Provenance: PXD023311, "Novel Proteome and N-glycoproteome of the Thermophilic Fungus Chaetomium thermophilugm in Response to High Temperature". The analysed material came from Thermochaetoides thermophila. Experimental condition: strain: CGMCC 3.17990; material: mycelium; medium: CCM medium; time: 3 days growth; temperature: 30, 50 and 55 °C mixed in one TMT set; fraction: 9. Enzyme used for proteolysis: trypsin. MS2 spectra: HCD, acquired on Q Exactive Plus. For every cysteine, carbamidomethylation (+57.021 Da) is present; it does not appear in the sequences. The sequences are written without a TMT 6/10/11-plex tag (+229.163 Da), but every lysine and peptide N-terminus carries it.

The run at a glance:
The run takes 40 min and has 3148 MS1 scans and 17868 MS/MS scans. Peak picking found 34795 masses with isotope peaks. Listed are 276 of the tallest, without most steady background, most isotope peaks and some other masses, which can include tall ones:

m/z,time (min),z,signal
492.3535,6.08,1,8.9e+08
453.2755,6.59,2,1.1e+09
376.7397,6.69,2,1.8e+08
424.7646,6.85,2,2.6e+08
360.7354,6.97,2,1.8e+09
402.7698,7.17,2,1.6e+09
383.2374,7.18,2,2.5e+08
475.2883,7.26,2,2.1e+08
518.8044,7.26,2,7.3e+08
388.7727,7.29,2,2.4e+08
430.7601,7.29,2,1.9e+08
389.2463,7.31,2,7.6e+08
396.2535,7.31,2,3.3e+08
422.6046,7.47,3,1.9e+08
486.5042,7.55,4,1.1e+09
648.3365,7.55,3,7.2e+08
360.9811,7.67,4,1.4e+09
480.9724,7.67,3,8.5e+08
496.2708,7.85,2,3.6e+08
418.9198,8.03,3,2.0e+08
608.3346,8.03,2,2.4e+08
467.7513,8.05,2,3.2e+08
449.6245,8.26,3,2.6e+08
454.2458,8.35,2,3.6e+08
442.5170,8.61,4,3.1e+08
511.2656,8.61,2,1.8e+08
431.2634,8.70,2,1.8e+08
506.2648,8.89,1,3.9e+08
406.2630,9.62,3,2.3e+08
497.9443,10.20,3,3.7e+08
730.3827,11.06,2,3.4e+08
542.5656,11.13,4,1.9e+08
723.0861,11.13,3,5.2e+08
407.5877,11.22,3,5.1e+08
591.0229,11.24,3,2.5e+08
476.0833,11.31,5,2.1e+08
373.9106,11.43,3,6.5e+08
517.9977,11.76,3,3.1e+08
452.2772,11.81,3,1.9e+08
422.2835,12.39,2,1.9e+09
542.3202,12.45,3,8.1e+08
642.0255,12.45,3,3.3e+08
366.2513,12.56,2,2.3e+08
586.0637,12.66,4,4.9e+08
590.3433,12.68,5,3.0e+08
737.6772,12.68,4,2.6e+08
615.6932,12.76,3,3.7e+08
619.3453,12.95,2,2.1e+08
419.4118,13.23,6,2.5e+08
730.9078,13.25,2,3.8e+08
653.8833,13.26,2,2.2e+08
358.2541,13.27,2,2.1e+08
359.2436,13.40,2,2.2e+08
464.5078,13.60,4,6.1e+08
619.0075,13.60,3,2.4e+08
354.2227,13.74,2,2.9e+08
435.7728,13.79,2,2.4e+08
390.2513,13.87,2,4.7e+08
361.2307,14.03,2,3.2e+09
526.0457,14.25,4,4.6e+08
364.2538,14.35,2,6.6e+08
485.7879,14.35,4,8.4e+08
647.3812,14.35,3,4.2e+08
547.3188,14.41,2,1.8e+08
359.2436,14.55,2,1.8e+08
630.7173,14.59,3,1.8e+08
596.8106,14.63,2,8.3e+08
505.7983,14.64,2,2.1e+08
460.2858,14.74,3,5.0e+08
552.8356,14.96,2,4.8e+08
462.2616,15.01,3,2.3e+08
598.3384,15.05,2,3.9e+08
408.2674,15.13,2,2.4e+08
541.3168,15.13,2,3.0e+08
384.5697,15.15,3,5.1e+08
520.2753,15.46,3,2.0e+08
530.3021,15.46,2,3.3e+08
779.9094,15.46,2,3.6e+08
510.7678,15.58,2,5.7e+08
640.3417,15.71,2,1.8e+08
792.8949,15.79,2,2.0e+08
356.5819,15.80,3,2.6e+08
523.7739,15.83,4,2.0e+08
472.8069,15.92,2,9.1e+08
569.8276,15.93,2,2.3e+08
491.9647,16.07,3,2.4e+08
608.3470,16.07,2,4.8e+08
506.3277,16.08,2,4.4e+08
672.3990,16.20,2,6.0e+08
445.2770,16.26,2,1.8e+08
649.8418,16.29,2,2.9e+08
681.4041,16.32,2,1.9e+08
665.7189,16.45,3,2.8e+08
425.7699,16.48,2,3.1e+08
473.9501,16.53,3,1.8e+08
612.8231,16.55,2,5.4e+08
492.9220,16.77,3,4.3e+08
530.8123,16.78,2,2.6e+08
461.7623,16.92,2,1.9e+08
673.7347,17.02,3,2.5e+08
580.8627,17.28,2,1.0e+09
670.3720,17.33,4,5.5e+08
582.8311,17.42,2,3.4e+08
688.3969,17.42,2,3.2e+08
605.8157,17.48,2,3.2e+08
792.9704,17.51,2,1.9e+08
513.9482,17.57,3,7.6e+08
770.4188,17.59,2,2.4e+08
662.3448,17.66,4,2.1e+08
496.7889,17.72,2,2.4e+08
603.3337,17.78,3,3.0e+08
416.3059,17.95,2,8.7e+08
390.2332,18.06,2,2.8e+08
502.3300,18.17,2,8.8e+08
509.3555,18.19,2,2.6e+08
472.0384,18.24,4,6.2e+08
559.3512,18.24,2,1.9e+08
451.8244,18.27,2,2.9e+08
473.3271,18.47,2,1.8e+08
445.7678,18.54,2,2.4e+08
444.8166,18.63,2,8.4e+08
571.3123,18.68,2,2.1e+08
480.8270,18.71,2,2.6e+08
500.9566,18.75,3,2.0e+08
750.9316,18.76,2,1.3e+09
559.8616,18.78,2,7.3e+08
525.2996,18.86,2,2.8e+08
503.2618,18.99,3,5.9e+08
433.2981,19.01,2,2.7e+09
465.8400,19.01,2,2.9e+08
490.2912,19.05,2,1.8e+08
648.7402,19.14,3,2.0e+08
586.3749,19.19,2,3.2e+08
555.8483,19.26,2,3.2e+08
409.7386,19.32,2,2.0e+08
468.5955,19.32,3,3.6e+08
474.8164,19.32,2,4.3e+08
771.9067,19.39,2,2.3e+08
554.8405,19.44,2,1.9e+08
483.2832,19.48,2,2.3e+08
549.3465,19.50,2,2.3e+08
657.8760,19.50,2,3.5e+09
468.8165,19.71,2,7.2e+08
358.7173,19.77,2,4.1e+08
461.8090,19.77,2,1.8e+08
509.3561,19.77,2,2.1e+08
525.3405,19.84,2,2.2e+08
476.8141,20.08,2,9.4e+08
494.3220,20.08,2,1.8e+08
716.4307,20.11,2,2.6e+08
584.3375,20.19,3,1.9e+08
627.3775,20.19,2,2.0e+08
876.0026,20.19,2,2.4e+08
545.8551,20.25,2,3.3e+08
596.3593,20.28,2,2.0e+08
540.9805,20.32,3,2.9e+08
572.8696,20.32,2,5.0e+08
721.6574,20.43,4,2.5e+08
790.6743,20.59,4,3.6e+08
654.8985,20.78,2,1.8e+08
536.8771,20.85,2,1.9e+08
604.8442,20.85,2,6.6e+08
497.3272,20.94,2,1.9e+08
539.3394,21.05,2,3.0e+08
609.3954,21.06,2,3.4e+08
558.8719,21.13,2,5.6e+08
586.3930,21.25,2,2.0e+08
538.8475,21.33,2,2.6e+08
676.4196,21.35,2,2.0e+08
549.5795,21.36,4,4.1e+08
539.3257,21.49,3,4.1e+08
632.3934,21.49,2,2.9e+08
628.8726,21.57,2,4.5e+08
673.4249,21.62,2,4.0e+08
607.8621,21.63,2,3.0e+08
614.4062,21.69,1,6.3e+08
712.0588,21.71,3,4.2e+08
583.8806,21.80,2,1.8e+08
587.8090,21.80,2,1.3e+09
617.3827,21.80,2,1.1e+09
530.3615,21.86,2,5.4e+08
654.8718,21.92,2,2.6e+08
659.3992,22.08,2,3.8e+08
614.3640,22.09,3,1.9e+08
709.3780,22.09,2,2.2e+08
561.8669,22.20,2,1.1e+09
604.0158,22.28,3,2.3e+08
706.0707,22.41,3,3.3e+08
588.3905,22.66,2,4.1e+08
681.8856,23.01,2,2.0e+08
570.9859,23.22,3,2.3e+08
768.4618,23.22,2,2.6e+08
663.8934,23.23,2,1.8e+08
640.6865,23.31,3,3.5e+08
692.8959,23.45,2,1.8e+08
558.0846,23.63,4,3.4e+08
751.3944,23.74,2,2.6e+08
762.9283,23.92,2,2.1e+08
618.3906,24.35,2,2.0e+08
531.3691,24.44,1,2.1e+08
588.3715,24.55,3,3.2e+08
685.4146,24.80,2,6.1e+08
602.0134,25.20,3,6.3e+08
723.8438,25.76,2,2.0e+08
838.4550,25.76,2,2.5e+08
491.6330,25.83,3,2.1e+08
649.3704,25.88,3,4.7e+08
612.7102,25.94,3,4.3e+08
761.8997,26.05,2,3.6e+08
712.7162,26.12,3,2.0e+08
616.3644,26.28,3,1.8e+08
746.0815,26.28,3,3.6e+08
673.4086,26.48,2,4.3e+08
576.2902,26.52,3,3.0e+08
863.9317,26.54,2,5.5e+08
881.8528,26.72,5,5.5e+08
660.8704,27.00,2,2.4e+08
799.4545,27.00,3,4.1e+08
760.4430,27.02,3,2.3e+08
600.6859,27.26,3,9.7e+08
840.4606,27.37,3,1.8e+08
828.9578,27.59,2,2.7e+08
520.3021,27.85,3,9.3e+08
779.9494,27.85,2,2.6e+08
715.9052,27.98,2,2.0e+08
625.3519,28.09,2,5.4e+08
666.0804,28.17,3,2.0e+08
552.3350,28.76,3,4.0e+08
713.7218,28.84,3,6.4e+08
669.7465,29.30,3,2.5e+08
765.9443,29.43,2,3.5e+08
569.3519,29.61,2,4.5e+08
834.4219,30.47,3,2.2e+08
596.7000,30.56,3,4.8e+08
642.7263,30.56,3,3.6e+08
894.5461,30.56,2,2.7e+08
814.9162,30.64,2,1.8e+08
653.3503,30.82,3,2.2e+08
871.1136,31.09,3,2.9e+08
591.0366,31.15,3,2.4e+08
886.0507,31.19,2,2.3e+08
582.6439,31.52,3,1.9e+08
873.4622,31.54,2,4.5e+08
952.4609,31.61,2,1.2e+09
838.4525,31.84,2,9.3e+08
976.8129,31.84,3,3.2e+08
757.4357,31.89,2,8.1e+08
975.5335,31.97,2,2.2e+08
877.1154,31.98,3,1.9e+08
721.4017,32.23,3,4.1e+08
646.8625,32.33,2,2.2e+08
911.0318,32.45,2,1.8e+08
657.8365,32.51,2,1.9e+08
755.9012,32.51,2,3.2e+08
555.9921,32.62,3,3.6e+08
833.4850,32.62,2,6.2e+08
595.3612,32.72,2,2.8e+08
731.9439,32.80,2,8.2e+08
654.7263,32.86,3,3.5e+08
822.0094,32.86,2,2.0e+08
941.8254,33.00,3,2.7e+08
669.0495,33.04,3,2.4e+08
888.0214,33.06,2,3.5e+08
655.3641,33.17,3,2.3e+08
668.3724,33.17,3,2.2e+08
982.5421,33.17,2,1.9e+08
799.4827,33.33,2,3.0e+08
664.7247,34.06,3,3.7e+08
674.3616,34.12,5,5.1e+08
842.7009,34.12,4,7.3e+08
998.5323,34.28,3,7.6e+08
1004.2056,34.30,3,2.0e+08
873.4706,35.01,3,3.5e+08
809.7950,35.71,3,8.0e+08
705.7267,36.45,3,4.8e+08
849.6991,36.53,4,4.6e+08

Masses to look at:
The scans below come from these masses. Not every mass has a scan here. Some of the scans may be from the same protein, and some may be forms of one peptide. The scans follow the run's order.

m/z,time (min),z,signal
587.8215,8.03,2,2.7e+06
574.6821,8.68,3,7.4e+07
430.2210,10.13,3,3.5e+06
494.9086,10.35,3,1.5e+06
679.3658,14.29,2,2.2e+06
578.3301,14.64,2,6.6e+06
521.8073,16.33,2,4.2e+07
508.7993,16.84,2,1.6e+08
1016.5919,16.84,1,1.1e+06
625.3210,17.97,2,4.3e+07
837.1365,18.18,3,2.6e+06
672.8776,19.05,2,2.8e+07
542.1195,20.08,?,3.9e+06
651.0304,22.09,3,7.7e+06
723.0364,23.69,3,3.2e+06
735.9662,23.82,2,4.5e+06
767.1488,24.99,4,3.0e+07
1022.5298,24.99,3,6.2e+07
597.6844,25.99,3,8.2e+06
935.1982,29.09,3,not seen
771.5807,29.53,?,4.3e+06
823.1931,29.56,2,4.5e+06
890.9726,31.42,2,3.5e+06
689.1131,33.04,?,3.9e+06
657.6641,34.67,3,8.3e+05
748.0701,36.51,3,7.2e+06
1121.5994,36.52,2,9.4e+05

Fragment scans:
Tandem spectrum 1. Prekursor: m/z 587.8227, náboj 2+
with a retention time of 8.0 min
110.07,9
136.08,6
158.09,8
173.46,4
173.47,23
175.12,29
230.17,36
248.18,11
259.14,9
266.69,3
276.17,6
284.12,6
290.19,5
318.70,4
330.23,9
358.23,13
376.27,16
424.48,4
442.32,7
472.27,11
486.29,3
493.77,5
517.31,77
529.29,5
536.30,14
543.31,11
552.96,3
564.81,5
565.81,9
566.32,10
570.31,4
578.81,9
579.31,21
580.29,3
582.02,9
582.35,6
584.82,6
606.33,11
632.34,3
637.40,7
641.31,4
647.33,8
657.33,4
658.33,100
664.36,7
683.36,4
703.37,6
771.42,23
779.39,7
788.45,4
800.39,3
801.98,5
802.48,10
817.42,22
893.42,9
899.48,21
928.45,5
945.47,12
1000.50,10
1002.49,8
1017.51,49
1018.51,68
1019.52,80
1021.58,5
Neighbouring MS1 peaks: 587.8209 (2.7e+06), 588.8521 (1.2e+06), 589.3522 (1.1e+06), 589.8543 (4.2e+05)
Peaks accounted for:
y(1)+	175.12
y(2)+	276.17
y(4)+	517.31
y(5)+	632.34
y(6)+	703.37
y(7)+	817.42
b(1)+	358.23
b(2)+	472.27
b(3)+	543.31
b(4)+	658.33
b(5)+	771.42
b(6)+	899.48
y(1)-NH3+	158.09
y(2)-NH3+	259.14
y(7)-NH3+	800.39
b(4)-NH3+	641.31
a(1)+	330.23
p-H2O++	578.81
p-NH3++	579.31
tag ion	230.17
Best hit: QNADLQTR - 0.99

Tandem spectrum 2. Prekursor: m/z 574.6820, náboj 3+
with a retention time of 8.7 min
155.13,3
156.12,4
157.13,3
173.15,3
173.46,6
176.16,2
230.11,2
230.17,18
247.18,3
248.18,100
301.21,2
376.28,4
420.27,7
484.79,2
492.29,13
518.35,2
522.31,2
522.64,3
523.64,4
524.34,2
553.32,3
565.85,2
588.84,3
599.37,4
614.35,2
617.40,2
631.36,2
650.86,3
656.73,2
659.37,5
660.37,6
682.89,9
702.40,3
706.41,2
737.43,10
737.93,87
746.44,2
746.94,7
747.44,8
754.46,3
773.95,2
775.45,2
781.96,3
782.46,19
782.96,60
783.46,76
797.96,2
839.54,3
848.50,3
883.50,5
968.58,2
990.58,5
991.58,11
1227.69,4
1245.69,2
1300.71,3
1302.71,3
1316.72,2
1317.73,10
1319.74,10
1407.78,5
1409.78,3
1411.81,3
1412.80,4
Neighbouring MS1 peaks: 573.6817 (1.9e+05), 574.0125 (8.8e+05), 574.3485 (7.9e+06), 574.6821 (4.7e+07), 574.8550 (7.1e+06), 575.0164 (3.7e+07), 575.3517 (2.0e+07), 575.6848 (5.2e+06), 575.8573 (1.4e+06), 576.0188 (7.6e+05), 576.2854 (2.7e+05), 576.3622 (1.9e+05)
Peaks accounted for: none made
Best hit: not identified

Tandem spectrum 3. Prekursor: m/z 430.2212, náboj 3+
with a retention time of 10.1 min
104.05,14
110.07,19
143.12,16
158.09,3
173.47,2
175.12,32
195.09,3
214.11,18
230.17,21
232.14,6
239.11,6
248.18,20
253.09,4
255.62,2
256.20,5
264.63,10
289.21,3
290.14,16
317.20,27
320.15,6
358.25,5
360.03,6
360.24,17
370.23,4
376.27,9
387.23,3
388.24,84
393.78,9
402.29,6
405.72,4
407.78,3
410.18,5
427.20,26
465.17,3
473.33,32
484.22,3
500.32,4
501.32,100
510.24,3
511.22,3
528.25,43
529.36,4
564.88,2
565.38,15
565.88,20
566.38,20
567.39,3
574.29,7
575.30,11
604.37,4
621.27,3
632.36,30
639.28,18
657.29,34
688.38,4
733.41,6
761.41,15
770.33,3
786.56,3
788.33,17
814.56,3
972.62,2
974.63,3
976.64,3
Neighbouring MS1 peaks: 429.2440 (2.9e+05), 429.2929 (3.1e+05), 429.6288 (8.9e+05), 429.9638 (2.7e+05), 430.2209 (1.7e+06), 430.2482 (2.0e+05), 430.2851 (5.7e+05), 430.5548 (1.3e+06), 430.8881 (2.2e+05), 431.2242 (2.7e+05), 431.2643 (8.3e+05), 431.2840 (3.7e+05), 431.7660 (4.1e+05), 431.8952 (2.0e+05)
Peaks accounted for:
y(1)+	175.12
y(2)+	290.14
y(3)+	427.20
y(3)++	214.11
y(4)+	528.25
y(4)++	264.63
y(5)+	657.29
y(6)+	788.33
b(1)+	317.20
b(2)+	388.24
b(3)+	501.32
b(4)+	632.36
b(5)+	761.41
y(1)-NH3+	158.09
y(3)-NH3+	410.18
y(4)-H2O+	510.24
y(4)-NH3+	511.22
y(4)-H2O++	255.62
y(5)-H2O+	639.28
y(5)-H2O++	320.15
y(6)-H2O+	770.33
b(2)-H2O+	370.23
a(1)+	289.21
a(2)+	360.24
a(3)+	473.33
a(4)+	604.37
a(5)+	733.41
internal-TH	239.11
internal-HD	253.09
immonium M	104.05
immonium H	110.07
tag ion	230.17
Best hit: SALMETHDR - 0.99

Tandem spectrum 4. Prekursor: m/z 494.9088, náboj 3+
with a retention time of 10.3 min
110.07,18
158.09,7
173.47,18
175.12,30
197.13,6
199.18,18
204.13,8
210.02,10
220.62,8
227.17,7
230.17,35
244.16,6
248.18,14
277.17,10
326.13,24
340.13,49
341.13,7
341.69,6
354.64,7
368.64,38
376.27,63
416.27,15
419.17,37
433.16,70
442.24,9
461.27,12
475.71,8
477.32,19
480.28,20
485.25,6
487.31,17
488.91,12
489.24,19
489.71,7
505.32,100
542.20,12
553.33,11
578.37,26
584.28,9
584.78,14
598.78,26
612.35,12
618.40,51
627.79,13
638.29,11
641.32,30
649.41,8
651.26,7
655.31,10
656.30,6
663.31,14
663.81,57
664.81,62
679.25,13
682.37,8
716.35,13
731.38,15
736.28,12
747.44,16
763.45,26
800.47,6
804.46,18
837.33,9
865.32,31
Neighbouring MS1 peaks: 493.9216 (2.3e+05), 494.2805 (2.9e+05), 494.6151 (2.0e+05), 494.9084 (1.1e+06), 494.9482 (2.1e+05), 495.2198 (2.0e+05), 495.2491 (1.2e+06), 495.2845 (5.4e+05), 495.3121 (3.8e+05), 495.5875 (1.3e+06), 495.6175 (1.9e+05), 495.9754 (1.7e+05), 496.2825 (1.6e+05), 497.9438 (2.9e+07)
Peaks accounted for: none made
Best hit: unknown

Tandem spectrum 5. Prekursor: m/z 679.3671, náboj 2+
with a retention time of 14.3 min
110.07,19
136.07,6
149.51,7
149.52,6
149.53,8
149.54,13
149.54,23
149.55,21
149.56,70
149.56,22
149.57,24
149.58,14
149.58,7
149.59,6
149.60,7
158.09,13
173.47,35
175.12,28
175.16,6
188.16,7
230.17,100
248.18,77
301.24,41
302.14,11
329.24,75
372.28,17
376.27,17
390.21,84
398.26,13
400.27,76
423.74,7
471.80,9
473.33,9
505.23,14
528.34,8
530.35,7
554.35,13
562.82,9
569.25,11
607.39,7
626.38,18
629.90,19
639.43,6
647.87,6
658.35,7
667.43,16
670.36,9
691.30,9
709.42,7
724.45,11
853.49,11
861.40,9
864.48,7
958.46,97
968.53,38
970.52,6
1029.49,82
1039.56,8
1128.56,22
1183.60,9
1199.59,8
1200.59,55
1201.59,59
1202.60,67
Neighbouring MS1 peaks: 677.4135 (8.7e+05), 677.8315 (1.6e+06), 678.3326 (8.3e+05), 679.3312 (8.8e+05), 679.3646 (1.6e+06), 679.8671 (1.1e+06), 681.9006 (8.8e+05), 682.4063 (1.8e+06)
Peaks accounted for:
y(1)+	175.12
y(4)+	390.21
y(5)+	505.23
y(7)+	691.30
y(9)+	861.40
y(10)+	958.46
y(11)+	1029.49
b(1)+	329.24
b(2)+	400.27
b(4)+	554.35
b(5)+	667.43
b(6)+	724.45
b(7)+	853.49
b(8)+	968.53
b(9)+	1039.56
b(11)+	1183.60
y(1)-NH3+	158.09
y(3)-NH3+	302.14
a(1)+	301.24
a(2)+	372.28
a(5)+	639.43
p-H2O++	670.36
internal-PGLGED	569.25
tag ion	230.17
Best hit: VAPGLGEDASGR - 0.99

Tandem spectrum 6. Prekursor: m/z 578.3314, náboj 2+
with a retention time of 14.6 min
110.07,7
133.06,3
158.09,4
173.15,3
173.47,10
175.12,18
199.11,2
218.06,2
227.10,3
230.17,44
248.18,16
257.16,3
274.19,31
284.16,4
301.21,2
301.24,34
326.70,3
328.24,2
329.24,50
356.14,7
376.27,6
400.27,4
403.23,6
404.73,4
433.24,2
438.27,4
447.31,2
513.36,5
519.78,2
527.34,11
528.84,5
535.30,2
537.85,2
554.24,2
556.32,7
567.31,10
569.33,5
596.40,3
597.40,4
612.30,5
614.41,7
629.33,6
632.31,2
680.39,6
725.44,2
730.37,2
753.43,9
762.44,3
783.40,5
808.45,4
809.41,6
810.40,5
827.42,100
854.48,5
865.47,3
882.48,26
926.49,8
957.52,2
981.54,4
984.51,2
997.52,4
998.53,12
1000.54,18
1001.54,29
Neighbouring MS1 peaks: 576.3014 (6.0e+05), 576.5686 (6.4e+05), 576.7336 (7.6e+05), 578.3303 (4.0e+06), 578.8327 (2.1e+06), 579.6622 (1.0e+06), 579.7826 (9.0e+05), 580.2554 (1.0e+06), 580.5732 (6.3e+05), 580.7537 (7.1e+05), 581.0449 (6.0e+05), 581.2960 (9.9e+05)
Peaks accounted for:
y(1)+	175.12
y(2)+	274.19
y(3)+	403.23
y(5)+	629.33
y(6)+	730.37
y(7)+	827.42
b(1)+	329.24
b(3)+	527.34
b(5)+	753.43
b(6)+	882.48
b(7)+	981.54
y(1)-NH3+	158.09
y(2)-NH3+	257.16
y(5)-NH3+	612.30
y(7)-H2O+	809.41
y(7)-NH3+	810.40
a(1)+	301.24
a(5)+	725.44
a(6)+	854.48
p-H2O++	569.33
internal-PT	199.11
internal-PE	227.10
internal-PEE	356.14
internal-PTPEE	554.24
tag ion	230.17
Best hit: VPTPEEVR - 0.99

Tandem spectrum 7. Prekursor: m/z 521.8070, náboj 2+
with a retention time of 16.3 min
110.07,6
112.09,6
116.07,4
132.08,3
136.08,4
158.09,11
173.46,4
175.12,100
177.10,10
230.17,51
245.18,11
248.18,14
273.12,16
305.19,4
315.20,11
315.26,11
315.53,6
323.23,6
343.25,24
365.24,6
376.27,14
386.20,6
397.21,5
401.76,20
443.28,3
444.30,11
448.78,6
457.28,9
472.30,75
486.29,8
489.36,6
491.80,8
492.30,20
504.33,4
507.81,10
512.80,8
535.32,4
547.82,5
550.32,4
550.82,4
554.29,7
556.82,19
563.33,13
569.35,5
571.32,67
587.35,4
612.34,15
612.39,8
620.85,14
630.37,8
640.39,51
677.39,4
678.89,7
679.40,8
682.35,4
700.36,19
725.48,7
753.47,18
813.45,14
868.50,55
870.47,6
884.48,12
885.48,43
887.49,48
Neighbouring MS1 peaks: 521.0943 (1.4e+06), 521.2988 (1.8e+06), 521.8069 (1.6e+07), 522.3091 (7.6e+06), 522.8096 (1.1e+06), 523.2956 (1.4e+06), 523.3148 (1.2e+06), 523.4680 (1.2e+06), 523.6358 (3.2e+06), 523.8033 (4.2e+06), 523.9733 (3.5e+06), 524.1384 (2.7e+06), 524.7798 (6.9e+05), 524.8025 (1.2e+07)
Peaks accounted for:
y(1)+	175.12
y(5)+	571.32
y(6)+	700.36
b(1)+	343.25
b(2)+	472.30
b(3)+	569.35
b(4)+	640.39
b(5)+	753.47
b(6)+	868.50
y(1)-NH3+	158.09
y(2)-NH3+	273.12
y(3)-NH3+	386.20
y(5)-NH3+	554.29
y(6)-H2O+	682.35
a(1)+	315.26
a(2)+	444.30
a(4)+	612.39
a(5)+	725.48
p-H2O++	512.80
internal-PALD	397.21
immonium R-NH3	112.09
tag ion	230.17
Best hit: LEPALDR - 0.99

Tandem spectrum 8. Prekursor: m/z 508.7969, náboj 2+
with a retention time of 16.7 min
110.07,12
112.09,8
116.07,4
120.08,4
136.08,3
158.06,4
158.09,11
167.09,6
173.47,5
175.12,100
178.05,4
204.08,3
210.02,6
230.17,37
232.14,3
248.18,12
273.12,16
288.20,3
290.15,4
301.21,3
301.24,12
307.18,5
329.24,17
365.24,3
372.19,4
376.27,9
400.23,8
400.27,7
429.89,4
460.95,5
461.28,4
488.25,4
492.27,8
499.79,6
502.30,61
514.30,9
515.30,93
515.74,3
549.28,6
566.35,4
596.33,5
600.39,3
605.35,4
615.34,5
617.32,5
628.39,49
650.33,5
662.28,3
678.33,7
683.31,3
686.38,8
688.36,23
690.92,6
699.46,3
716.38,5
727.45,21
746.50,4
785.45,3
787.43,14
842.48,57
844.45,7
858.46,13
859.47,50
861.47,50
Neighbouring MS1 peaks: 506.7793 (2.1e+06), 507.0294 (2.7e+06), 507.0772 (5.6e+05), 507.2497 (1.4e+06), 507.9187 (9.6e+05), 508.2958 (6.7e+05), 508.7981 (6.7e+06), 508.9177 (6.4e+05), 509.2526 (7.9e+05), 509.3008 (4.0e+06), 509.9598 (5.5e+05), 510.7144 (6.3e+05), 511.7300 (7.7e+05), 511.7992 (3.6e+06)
Peaks accounted for:
y(1)+	175.12
y(2)+	290.15
y(4)+	502.30
y(5)+	617.32
y(6)+	688.36
b(1)+	329.24
b(2)+	400.27
b(3)+	515.30
b(4)+	628.39
b(5)+	727.45
b(6)+	842.48
y(1)-NH3+	158.09
y(2)-NH3+	273.12
y(3)-NH3+	372.19
a(1)+	301.24
a(4)+	600.39
a(5)+	699.46
p-H2O++	499.79
immonium R-NH3	112.09
tag ion	230.17
Best hit: VADIVDR - 0.90

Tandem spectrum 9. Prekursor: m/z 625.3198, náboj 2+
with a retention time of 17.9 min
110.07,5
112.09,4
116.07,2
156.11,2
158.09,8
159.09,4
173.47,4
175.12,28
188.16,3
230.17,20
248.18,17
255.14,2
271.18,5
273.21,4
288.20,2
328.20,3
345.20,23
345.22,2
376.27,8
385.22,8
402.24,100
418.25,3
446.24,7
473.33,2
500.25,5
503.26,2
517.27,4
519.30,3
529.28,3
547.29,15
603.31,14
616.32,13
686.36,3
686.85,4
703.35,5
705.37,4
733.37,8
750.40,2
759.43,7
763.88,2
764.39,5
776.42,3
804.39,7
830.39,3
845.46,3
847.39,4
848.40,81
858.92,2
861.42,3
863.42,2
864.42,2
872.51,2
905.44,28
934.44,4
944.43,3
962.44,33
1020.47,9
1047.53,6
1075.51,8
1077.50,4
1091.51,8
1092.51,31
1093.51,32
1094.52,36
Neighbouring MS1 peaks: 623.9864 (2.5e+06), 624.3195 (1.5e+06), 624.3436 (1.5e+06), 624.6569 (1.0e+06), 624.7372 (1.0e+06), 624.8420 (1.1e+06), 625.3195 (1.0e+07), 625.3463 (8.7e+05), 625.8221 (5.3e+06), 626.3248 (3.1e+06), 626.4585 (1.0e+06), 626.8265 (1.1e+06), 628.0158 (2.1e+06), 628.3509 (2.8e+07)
Peaks accounted for:
y(1)+	175.12
y(2)+	288.20
y(3)+	345.22
y(4)+	402.24
y(5)+	517.27
y(6)+	703.35
y(7)+	804.39
y(8)+	905.44
b(1)+	345.20
b(2)+	446.24
b(3)+	547.29
b(4)+	733.37
b(5)+	848.40
b(7)+	962.44
b(8)+	1075.51
y(1)-NH3+	158.09
y(2)-NH3+	271.18
y(3)-NH3+	328.20
y(4)-NH3+	385.22
b(3)-H2O+	529.28
b(5)-H2O+	830.39
b(7)-H2O+	944.43
a(2)+	418.25
a(3)+	519.30
a(4)+	705.37
a(7)+	934.44
a(8)+	1047.53
p-H2O++	616.32
immonium R-NH3	112.09
immonium W	159.09
tag ion	230.17
Best hit: DTTWDGGLR - 0.99

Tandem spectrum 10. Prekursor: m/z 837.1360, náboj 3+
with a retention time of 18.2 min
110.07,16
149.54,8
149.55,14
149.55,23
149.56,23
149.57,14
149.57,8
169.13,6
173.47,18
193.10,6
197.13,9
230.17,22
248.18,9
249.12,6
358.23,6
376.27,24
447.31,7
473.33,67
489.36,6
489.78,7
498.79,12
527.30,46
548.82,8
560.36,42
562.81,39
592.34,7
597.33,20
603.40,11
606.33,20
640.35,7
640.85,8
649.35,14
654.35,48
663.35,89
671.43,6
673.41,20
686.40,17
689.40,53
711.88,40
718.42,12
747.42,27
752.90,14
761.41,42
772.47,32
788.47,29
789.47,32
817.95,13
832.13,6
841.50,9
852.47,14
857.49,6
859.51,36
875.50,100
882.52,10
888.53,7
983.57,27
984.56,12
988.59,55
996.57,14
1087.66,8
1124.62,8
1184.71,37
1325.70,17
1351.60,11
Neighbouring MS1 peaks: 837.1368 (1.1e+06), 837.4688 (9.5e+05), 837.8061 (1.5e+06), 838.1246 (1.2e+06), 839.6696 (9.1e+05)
Peaks accounted for:
y(1)+	376.27
y(2)+	473.33
y(3)+	560.36
y(4)+	689.40
y(5)+	788.47
y(6)+	875.50
y(7)+	988.59
y(8)+	1087.66
y(9)+	1184.71
b(1)+	358.23
b(4)+	673.41
b(5)+	772.47
b(6)+	859.51
b(7)+	996.57
b(7)++	498.79
b(8)++	527.30
b(9)+	1124.62
b(9)++	562.81
b(10)++	606.33
b(11)+	1325.70
b(11)++	663.35
b(12)++	711.88
b(13)++	761.41
b(14)++	817.95
y(6)-H2O+	857.49
b(6)-H2O+	841.50
b(7)-H2O++	489.78
b(10)-H2O++	597.33
b(11)-H2O++	654.35
b(13)-NH3++	752.90
b(15)-H2O++	852.47
internal-PV-CO	169.13
internal-PV	197.13
immonium H	110.07
tag ion	230.17
Best hit: QTTLVSHGASNPVISVESPK - 0.99

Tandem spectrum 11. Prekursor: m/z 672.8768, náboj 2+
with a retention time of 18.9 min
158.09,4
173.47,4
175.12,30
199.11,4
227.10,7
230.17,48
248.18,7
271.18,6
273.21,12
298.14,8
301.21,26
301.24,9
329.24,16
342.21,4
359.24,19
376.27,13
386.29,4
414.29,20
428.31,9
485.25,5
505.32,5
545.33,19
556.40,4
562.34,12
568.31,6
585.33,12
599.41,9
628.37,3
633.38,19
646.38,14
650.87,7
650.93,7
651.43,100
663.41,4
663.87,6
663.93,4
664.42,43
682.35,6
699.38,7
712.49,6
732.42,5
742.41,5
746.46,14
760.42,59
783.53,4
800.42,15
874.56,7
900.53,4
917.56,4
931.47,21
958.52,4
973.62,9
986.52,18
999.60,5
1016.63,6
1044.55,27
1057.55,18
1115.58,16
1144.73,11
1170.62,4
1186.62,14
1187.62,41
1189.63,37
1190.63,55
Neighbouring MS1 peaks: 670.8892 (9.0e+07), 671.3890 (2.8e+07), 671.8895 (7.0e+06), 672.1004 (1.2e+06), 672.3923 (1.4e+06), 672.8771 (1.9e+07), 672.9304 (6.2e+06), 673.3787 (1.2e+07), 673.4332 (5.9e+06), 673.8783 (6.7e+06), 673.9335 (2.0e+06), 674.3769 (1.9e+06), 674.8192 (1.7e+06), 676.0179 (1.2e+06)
Peaks accounted for:
y(1)+	175.12
y(3)+	359.24
y(5)+	585.33
y(6)+	699.38
y(7)+	800.42
y(8)+	931.47
y(9)+	1044.55
b(1)+	301.21
b(2)+	414.29
b(3)+	545.33
b(4)+	646.38
b(5)+	760.42
b(7)+	986.52
b(8)+	1057.55
y(1)-NH3+	158.09
y(2)-NH3+	271.18
y(3)-NH3+	342.21
y(5)-NH3+	568.31
y(6)-NH3+	682.35
b(4)-H2O+	628.37
b(5)-H2O+	742.41
a(1)+	273.21
a(2)+	386.29
a(5)+	732.42
a(7)+	958.52
internal-PEA	298.14
tag ion	230.17
Best hit: ALMTNPEAIR - 0.99

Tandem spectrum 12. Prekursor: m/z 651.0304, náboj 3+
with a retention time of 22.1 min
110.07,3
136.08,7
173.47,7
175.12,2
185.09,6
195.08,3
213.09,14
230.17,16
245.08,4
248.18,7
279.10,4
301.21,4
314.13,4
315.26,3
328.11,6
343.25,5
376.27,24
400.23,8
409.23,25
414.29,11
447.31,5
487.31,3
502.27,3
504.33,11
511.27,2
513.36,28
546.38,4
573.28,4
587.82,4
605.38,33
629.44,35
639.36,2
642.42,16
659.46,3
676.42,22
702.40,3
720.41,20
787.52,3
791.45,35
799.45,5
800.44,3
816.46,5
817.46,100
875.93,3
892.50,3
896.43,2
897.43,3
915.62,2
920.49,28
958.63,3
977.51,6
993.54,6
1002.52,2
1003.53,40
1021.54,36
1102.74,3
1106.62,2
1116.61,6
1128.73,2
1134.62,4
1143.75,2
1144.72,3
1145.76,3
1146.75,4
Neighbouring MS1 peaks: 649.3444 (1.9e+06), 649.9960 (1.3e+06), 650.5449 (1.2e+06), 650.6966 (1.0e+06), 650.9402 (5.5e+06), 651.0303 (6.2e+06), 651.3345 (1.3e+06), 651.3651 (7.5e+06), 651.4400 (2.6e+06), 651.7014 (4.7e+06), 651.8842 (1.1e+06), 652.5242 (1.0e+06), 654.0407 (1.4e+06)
Peaks accounted for:
y(1)+	376.27
y(2)+	504.33
y(3)+	605.38
y(4)+	720.41
y(5)+	817.46
y(5)++	409.23
b(1)+	301.21
b(2)+	414.29
b(3)+	513.36
b(4)+	676.42
b(5)+	791.45
b(6)+	920.49
b(7)+	1021.54
b(8)+	1134.62
y(2)-NH3+	487.31
y(4)-H2O+	702.40
y(5)-H2O+	799.45
y(5)-H2O++	400.23
b(7)-H2O+	1003.53
b(8)-H2O+	1116.61
a(6)+	892.50
a(7)+	993.54
a(8)+	1106.62
internal-PD-CO	185.09
internal-PD	213.09
internal-DE	245.08
internal-YD	279.10
internal-PDT	314.13
immonium Y	136.08
tag ion	230.17
Best hit: AIVYDETIPDTQK - 0.99

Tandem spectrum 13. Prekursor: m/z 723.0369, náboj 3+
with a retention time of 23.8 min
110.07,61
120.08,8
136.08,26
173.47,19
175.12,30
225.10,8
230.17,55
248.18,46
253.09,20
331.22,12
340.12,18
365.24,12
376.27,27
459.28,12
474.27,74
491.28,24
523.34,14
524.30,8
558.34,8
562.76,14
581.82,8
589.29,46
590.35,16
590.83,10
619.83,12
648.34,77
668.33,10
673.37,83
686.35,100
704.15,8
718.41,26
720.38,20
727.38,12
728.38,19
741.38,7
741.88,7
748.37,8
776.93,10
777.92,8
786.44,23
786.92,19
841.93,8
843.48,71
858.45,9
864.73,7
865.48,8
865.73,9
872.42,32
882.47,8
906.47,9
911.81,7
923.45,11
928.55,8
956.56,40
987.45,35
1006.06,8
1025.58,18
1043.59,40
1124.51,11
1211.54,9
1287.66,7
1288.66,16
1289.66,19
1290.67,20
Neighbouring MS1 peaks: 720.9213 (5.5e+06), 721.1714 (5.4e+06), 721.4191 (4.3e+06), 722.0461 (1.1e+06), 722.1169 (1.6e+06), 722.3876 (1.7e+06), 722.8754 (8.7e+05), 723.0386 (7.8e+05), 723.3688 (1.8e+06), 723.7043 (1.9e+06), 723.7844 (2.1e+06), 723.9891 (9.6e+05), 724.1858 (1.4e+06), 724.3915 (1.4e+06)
Peaks accounted for:
y(1)+	175.12
y(4)+	474.27
y(5)+	589.29
y(6)+	686.35
y(7)+	872.42
y(8)+	987.45
y(9)+	1124.51
y(9)++	562.76
y(10)+	1211.54
b(1)+	331.22
b(2)+	459.28
b(3)+	558.34
b(4)+	673.37
b(6)+	843.48
b(7)+	956.56
b(8)+	1043.59
b(9)++	590.83
b(10)++	648.34
b(11)++	741.38
y(6)-H2O+	668.33
b(8)-H2O+	1025.58
b(9)-H2O++	581.82
internal-SH	225.10
internal-HD	253.09
internal-SHD	340.12
immonium H	110.07
tag ion	230.17
b(11)++ 13C	741.88
Best hit: TQVDIGLSHDWPN(deam)GIER - 0.99

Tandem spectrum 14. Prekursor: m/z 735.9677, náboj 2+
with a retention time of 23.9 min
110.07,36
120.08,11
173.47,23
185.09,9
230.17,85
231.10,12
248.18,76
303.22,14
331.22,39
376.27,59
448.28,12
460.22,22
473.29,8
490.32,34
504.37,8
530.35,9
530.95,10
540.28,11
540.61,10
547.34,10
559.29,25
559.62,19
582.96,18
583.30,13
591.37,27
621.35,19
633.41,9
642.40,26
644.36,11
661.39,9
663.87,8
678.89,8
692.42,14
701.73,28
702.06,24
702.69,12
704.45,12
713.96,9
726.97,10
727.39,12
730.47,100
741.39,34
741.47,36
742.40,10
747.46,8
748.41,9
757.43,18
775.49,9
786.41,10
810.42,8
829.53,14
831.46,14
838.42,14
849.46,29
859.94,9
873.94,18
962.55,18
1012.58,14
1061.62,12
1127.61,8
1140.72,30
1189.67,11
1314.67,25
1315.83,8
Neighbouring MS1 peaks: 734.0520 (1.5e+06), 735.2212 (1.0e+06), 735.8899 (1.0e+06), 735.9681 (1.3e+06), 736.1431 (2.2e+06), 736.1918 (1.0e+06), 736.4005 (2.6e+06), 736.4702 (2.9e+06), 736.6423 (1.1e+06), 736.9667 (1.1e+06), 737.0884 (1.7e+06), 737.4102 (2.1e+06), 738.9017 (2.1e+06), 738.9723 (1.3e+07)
Peaks accounted for:
y(1)+	376.27
y(4)+	633.41
y(5)+	730.47
y(6)+	829.53
y(9)+	1140.72
b(1)+	331.22
b(4)+	642.40
b(5)+	741.47
a(1)+	303.22
p-H2O++	726.97
tag ion	230.17
Best hit: TPTLVPGLSK - 0.99

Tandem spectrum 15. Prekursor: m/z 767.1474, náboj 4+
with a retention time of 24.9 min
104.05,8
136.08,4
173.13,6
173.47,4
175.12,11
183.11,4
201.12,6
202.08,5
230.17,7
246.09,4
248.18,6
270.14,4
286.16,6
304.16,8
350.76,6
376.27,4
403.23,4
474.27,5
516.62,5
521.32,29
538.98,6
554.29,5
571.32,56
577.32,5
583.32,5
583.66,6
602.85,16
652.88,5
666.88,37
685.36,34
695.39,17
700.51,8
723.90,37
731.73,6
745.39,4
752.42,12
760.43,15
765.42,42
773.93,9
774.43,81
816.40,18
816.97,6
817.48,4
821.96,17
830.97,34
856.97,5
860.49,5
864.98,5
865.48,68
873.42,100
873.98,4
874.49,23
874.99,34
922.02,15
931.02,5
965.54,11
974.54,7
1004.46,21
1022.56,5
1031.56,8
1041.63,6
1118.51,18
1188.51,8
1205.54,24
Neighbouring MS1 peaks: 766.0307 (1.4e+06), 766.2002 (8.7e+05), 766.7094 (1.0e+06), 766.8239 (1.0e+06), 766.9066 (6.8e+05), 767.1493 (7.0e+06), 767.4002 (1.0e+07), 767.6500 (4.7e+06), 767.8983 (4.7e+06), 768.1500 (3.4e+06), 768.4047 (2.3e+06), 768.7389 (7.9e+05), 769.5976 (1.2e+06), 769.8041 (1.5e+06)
Peaks accounted for:
y(1)+	175.12
y(2)+	304.16
y(3)+	403.23
y(4)+	474.27
y(5)+	571.32
y(5)++	286.16
y(6)+	685.36
y(7)+	816.40
y(8)+	873.42
y(9)+	1004.46
y(10)+	1118.51
y(11)+	1205.54
b(2)+	700.51
b(2)++	350.76
b(5)+	1041.63
b(5)++	521.32
b(6)++	602.85
b(7)++	666.88
b(8)++	695.39
b(9)++	723.90
b(10)++	774.43
b(11)++	830.97
b(12)++	874.49
b(13)++	931.02
b(14)++	974.54
b(15)++	1031.56
y(5)-NH3+	554.29
y(11)-NH3+	1188.51
b(10)-H2O++	765.42
b(11)-H2O++	821.96
b(12)-H2O++	865.48
b(13)-H2O++	922.02
b(14)-H2O++	965.54
b(15)-H2O++	1022.56
internal-IS-CO	173.13
internal-IS-H2O	183.11
internal-IS	201.12
internal-SN	202.08
internal-NM	246.09
immonium M	104.05
immonium Y	136.08
tag ion	230.17
b(12)++ 13C	874.99
Best hit: LKPEDYQGGTISISNMGMNPAVER - 0.99

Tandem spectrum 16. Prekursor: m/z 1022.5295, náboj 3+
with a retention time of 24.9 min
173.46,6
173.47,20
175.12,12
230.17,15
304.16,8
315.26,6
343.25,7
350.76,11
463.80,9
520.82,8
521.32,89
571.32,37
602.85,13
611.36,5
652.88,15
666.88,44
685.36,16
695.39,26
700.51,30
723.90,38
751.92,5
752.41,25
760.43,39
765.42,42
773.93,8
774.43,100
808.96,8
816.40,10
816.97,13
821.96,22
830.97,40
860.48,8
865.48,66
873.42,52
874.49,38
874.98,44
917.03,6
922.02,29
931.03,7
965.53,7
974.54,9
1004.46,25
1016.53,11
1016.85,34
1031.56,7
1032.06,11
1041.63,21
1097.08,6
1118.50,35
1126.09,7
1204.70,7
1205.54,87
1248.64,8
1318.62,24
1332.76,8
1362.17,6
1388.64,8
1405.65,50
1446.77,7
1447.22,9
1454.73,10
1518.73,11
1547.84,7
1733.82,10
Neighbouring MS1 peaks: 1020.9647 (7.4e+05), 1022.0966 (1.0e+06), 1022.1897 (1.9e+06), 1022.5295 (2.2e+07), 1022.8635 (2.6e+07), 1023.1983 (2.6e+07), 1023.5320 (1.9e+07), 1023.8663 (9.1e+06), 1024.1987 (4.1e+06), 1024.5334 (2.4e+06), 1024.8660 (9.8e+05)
The same neutral mass as scan 15, at another charge and at about the same time. Shared peaks include scan 15's y(2)+, y(5)+, y(6)+, y(7)+, y(8)+, y(9)+, y(10)+ and y(11)+.
Peaks accounted for:
y(1)+	175.12
y(2)+	304.16
y(5)+	571.32
y(6)+	685.36
y(7)+	816.40
y(8)+	873.42
y(9)+	1004.46
y(10)+	1118.50
y(11)+	1205.54
y(12)+	1318.62
y(13)+	1405.65
y(14)+	1518.73
y(17)+	1733.82
y(23)++	1362.17
b(1)+	343.25
b(2)+	700.51
b(2)++	350.76
b(4)++	463.80
b(5)+	1041.63
b(5)++	521.32
b(6)+	1204.70
b(6)++	602.85
b(7)+	1332.76
b(7)++	666.88
b(8)++	695.39
b(9)++	723.90
b(10)+	1547.84
b(10)++	774.43
b(11)++	830.97
b(13)++	931.03
b(14)++	974.54
b(15)++	1031.56
b(16)++	1097.08
y(13)-NH3+	1388.64
b(10)-H2O++	765.42
b(11)-H2O++	821.96
b(12)-H2O++	865.48
b(13)-H2O++	922.02
b(14)-H2O++	965.53
a(1)+	315.26
p-H2O+++	1016.53
p-NH3+++	1016.85
tag ion	230.17
b(15)++ 13C	1032.06
Best hit: LKPEDYQGGTISISNMGMNPAVER - 0.99

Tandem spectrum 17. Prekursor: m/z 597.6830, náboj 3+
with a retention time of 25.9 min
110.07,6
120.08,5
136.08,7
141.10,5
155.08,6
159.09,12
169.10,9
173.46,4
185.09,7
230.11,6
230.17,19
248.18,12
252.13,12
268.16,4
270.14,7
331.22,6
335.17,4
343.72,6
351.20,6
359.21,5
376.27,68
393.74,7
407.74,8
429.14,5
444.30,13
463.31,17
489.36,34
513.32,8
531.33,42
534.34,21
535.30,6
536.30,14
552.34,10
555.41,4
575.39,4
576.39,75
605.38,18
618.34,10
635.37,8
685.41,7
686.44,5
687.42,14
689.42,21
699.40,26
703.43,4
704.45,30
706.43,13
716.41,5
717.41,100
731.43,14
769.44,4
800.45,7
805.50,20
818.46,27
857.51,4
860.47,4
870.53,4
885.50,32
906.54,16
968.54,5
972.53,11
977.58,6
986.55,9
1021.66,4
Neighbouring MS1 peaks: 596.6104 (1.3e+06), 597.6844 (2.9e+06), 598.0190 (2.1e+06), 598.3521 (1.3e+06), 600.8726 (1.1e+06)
Peaks accounted for:
y(1)+	376.27
y(2)+	489.36
y(3)+	576.39
y(4)+	704.45
y(5)+	805.50
y(6)+	906.54
y(7)+	977.58
b(1)+	331.22
b(2)+	444.30
b(3)+	531.33
b(4)+	717.41
b(6)+	885.50
b(7)+	986.55
y(4)-H2O+	686.44
y(4)-NH3+	687.42
y(4)-H2O++	343.72
b(3)-H2O+	513.32
b(4)-H2O+	699.40
b(7)-H2O+	968.54
a(4)+	689.42
a(6)+	857.51
internal-PA-CO	141.10
internal-PA	169.10
internal-TQ	230.11
internal-PAT-H2O	252.13
internal-PAT	270.14
immonium W	159.09
tag ion	230.17
Best hit: TISWPATTQSLK - 0.99

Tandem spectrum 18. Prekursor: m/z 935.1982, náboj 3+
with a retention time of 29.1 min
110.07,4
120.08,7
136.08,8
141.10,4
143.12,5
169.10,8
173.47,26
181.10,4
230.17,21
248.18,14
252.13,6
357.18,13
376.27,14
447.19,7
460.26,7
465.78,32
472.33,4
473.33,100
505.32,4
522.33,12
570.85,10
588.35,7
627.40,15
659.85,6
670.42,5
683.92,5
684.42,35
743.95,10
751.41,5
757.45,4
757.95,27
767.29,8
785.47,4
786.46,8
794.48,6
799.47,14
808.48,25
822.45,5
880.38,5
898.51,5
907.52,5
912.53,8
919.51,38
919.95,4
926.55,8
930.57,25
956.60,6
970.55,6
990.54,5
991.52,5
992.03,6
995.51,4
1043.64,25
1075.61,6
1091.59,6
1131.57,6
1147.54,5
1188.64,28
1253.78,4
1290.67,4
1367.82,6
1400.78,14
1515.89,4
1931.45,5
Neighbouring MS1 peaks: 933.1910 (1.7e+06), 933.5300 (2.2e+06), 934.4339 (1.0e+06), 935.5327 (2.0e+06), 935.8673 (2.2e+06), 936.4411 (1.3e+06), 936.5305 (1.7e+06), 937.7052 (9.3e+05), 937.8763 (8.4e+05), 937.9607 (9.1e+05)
Peaks accounted for:
y(1)+	376.27
y(2)+	473.33
y(3)+	588.35
y(4)+	751.41
y(5)+	822.45
y(6)+	919.51
y(6)++	460.26
y(7)+	990.54
y(8)+	1091.59
y(9)+	1188.64
b(4)+	930.57
b(4)++	465.78
b(5)+	1043.64
b(5)++	522.33
b(6)++	570.85
b(7)+	1253.78
b(7)++	627.40
b(8)+	1367.82
b(8)++	684.42
b(9)++	757.95
b(10)++	808.48
b(12)++	907.52
b(10)-H2O++	799.47
b(12)-H2O++	898.51
internal-AP-CO	141.10
internal-AP	169.10
internal-PAYD	447.19
immonium F	120.08
immonium Y	136.08
tag ion	230.17
Best hit: DKLDIPLNFTPTAPAYDPK - 0.99

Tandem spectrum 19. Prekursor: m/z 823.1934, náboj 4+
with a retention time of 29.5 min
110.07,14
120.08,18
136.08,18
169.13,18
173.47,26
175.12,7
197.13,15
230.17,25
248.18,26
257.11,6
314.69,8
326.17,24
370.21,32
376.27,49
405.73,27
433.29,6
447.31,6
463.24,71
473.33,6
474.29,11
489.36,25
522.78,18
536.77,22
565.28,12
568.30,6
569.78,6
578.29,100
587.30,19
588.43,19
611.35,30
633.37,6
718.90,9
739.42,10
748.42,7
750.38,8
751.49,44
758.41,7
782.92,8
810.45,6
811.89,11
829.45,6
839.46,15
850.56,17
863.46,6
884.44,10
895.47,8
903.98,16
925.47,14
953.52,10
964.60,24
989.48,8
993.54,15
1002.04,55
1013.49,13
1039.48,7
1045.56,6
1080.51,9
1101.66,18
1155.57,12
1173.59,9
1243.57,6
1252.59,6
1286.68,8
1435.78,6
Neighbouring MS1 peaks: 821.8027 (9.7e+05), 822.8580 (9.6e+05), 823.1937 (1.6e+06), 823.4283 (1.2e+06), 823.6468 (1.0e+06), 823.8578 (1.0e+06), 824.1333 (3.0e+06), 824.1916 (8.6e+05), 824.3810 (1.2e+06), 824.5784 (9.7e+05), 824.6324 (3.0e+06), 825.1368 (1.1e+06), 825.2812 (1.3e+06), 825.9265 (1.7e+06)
Peaks accounted for:
y(1)+	376.27
y(2)+	489.36
y(3)+	588.43
y(4)+	751.49
y(5)+	850.56
y(6)+	964.60
y(7)+	1101.66
y(10)+	1435.78
y(11)++	782.92
y(12)++	839.46
y(13)++	903.98
y(14)++	953.52
y(15)++	1002.04
b(2)+	474.29
b(3)+	611.35
b(4)++	370.21
b(5)+	810.45
b(5)++	405.73
b(6)+	925.47
b(6)++	463.24
b(7)++	536.77
b(8)+	1173.59
b(8)++	587.30
b(9)+	1286.68
y(13)-NH3++	895.47
y(15)-NH3++	993.54
b(8)-H2O+	1155.57
b(8)-H2O++	578.29
internal-PV-CO	169.13
internal-PV	197.13
internal-PVE	326.17
internal-PVEIE	568.30
immonium H	110.07
immonium F	120.08
immonium Y	136.08
tag ion	230.17
Best hit: MLHQADFTIPVEIEGNYHNVYVIK at M+1 - 0.99

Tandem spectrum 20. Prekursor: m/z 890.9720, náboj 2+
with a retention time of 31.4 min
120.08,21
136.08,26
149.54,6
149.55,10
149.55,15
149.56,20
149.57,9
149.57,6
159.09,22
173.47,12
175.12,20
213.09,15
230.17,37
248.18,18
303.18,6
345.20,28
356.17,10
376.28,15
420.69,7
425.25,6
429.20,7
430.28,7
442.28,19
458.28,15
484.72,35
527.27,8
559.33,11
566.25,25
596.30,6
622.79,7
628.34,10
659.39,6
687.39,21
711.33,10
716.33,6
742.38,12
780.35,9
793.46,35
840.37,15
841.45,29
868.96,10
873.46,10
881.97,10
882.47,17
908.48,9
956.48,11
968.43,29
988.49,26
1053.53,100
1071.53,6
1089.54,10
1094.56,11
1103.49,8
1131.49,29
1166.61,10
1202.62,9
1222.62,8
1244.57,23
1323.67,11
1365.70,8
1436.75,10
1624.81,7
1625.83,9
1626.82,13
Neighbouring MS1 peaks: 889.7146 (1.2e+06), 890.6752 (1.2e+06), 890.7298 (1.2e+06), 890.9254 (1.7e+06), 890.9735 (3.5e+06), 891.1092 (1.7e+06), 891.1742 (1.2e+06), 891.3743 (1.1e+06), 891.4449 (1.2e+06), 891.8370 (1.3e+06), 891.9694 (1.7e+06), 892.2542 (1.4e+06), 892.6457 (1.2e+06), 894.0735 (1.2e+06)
Peaks accounted for:
y(1)+	175.12
y(3)+	303.18
y(7)+	793.46
y(8)+	908.48
y(9)+	1094.56
y(10)+	1222.62
y(11)+	1323.67
y(12)+	1436.75
b(1)+	345.20
b(2)+	458.28
b(3)+	559.33
b(4)+	687.39
b(5)+	873.46
b(6)+	988.49
b(7)+	1089.54
b(8)+	1202.62
b(9)+	1365.70
b(7)-H2O+	1071.53
a(2)+	430.28
a(4)+	659.39
p-H2O++	881.97
p-NH3++	882.47
immonium Y	136.08
immonium W	159.09
tag ion	230.17
Best hit: DLTQWDTLYLAGR - 0.99

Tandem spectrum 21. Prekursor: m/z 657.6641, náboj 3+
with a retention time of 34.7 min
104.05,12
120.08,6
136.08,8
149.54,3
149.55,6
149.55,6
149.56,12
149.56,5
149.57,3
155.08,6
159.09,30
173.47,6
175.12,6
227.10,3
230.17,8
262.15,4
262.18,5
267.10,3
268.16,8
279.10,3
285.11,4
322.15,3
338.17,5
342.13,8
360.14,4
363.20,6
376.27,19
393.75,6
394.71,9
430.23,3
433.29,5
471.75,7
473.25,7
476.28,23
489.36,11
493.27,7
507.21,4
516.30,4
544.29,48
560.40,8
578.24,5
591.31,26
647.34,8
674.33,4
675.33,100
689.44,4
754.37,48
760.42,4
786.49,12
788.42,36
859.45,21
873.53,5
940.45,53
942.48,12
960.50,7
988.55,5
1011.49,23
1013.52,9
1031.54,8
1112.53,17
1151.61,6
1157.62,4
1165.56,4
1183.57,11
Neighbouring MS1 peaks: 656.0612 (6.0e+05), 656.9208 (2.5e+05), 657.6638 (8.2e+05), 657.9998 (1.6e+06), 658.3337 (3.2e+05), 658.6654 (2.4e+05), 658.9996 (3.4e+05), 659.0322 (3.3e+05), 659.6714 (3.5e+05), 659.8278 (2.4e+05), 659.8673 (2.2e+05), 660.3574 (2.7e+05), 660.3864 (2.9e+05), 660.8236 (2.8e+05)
Peaks accounted for:
y(1)+	175.12
y(2)+	262.15
y(3)+	363.20
y(4)+	476.28
y(5)+	591.31
y(6)+	754.37
y(7)+	940.45
y(8)+	1011.49
y(9)+	1112.53
y(10)+	1183.57
b(2)+	473.25
b(3)+	544.29
b(4)+	675.33
b(5)+	788.42
b(6)+	859.45
b(7)+	960.50
b(8)+	1031.54
y(10)-H2O+	1165.56
b(8)-H2O+	1013.52
a(3)+	516.30
a(4)+	647.34
a(5)+	760.42
internal-YD	279.10
immonium M	104.05
immonium Y	136.08
immonium W	159.09
tag ion	230.17
Best hit: ENAMIATAWYDLTSR - 0.99

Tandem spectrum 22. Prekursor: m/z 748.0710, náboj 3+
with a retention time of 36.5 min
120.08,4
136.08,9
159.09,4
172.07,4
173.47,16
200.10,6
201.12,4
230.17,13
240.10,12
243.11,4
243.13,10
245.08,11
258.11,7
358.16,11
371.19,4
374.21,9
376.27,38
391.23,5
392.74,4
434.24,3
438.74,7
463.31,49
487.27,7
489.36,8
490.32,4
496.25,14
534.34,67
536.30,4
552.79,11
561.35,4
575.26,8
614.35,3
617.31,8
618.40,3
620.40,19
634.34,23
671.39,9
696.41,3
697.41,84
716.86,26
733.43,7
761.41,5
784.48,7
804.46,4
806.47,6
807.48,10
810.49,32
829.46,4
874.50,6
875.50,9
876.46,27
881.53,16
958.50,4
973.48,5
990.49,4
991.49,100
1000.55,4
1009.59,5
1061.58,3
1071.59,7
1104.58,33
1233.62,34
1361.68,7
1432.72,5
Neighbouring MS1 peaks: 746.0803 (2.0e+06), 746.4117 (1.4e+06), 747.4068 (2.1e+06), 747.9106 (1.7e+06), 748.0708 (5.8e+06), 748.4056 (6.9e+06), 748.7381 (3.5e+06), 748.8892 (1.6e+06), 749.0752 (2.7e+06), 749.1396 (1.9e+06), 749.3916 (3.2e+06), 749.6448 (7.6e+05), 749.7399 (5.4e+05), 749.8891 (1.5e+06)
Peaks accounted for:
y(1)+	376.27
y(2)+	463.31
y(3)+	534.34
y(4)+	697.41
y(5)+	810.49
y(6)+	881.53
y(7)+	1009.59
b(2)+	487.27
b(3)+	634.34
b(5)+	876.46
b(6)+	991.49
b(7)+	1104.58
b(8)+	1233.62
b(9)+	1361.68
b(10)+	1432.72
b(3)-NH3+	617.31
b(6)-H2O+	973.48
internal-QA	200.10
internal-EQ-H2O	240.10
internal-LE	243.13
internal-ED	245.08
internal-EQ	258.11
internal-LED	358.16
internal-LEQ	371.19
immonium F	120.08
immonium Y	136.08
tag ion	230.17
Best hit: EQFLEDLEQALYASK - 0.99

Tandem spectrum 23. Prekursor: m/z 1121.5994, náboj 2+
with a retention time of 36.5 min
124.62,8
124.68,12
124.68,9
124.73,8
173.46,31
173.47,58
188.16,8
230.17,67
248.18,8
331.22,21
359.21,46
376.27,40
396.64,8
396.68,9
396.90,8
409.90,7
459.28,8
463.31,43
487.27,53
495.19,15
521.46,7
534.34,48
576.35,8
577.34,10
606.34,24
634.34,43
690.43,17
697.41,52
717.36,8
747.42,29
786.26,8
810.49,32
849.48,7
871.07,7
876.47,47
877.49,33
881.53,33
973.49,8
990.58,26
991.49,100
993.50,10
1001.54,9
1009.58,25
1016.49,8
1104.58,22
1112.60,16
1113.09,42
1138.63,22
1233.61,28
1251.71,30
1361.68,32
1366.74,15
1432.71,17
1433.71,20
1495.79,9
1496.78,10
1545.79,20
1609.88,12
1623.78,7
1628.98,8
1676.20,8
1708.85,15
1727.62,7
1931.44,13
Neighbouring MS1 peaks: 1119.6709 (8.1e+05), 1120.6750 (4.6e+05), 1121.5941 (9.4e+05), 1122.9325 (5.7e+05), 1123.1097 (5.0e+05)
Same neutral mass as scan 22, at another charge and at about the same time. The peaks in common include that scan's b(10)+, y(1)+, y(2)+, y(3)+, y(4)+, y(5)+, y(6)+ and y(7)+.
Peaks accounted for:
y(1)+	376.27
y(2)+	463.31
y(3)+	534.34
y(4)+	697.41
y(5)+	810.49
y(6)+	881.53
y(7)+	1009.58
y(8)+	1138.63
y(9)+	1251.71
y(10)+	1366.74
y(11)+	1495.79
b(1)+	359.21
b(2)+	487.27
b(3)+	634.34
b(4)+	747.42
b(6)+	991.49
b(7)+	1104.58
b(8)+	1233.61
b(9)+	1361.68
b(10)+	1432.71
b(11)+	1545.79
b(12)+	1708.85
b(6)-H2O+	973.49
a(1)+	331.22
a(2)+	459.28
a(3)+	606.34
p-H2O++	1112.60
p-NH3++	1113.09
tag ion	230.17
b(10)+ 13C	1433.71
y(11)+ 13C	1496.78
Best hit: EQFLEDLEQALYASK - 0.99

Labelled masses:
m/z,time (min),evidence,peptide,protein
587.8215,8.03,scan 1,QNADLQTR,Calponin-homology (CH) domain-containing protein (G0RY14)
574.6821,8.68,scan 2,unassigned,-
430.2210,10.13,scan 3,SALMETHDR,Serine hydroxymethyltransferase (G0S9T2)
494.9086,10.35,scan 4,unassigned,-
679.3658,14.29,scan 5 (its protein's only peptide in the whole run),VAPGLGEDASGR,Fermentation associated protein (G0S5T5) (rests on one peptide)
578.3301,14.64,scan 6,VPTPEEVR,"Phosphatidate cytidylyltransferase, mitochondrial (G0S7K5)"
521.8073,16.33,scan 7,LEPALDR,CTHT_0032020
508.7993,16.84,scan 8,VADIVDR,Serine hydroxymethyltransferase (G0S9T2)
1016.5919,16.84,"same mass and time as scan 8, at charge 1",VADIVDR,Serine hydroxymethyltransferase (G0S9T2)
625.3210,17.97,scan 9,DTTWDGGLR,Putative regulator of chromosome condensation protein (G0S954)
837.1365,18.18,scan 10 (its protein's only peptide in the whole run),QTTLVSHGASNPVISVESPK,FCP1 homology domain-containing protein (G0SCE0) (rests on one peptide)
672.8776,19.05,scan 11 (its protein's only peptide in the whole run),ALMTNPEAIR,Ubiquitin-like protein (G0SCW7) (rests on one peptide)
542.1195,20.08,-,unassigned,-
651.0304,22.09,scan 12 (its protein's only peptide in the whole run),AIVYDETIPDTQK,Replication factor C subunit 2 (G0S0C1) (rests on one peptide)
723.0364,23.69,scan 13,TQVDIGLSHDWPN(deam)GIER,Lariat debranching enzyme C-terminal domain-containing protein (G0RYE6)
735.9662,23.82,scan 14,TPTLVPGLSK,Putative regulator of chromosome condensation protein (G0S954)
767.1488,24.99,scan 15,LKPEDYQGGTISISNMGMNPAVER,CTHT_0032020
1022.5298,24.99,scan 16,LKPEDYQGGTISISNMGMNPAVER,CTHT_0032020
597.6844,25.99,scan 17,TISWPATTQSLK,"Phosphatidate cytidylyltransferase, mitochondrial (G0S7K5)"
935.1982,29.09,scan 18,DKLDIPLNFTPTAPAYDPK,Lariat debranching enzyme C-terminal domain-containing protein (G0RYE6)
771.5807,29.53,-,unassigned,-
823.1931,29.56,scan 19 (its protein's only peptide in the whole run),MLHQADFTIPVEIEGNYHNVYVIK at M+1,FCP1 homology domain-containing protein (G0SCE0) (rests on one peptide)
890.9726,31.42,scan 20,DLTQWDTLYLAGR,"Phosphatidate cytidylyltransferase, mitochondrial (G0S7K5)"
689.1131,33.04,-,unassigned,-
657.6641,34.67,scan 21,ENAMIATAWYDLTSR,Calponin-homology (CH) domain-containing protein (G0RY14)
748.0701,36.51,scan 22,EQFLEDLEQALYASK,"6-phosphogluconate dehydrogenase, decarboxylating (G0SEZ8)"
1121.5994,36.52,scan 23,EQFLEDLEQALYASK,"6-phosphogluconate dehydrogenase, decarboxylating (G0SEZ8)"

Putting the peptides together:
- Scans 1 and 21: 2 peptides of Calponin-homology (CH) domain-containing protein (CTHT_0005040, G0RY14, Chaetomium thermophilum). These scans cover residues 198-205 and 701-715 of its 815 residues.
- Scans 3 and 8: 2 peptides of Serine hydroxymethyltransferase (CTHT_0047070, G0S9T2, Chaetomium thermophilum). These scans cover residues 161-169 and 459-465 of its 532 residues.
- Scans 6, 17 and 20: 3 peptides of Phosphatidate cytidylyltransferase, mitochondrial (CTHT_0036640, G0S7K5, Chaetomium thermophilum). These scans cover residues 161-168, 261-273 and 472-483 of its 531 residues.
- Scans 7, 15 and 16: 2 peptides of Dihydrolipoyllysine-residue acetyltransferase component of pyruvate dehydrogenase complex, mitochondrial (CTHT_0032020, G0S4X6, Chaetomium thermophilum). These scans cover residues 168-174 and 361-384 of its 459 residues.
- Scans 9 and 14: 2 peptides of Putative regulator of chromosome condensation protein (CTHT_0044600, G0S954, Chaetomium thermophilum). These scans cover residues 267-275 and 356-365 of its 623 residues.
- Scans 10 and 19: 2 peptides of FCP1 homology domain-containing protein (CTHT_0056880, G0SCE0, Chaetomium thermophilum). These scans cover residues 198-217 and 344-367 of its 496 residues.
- Scans 13 and 18: 2 peptides of Lariat debranching enzyme C-terminal domain-containing protein (CTHT_0006420, G0RYE6, Chaetomium thermophilum). These scans cover residues 179-195 and 414-432 of its 523 residues.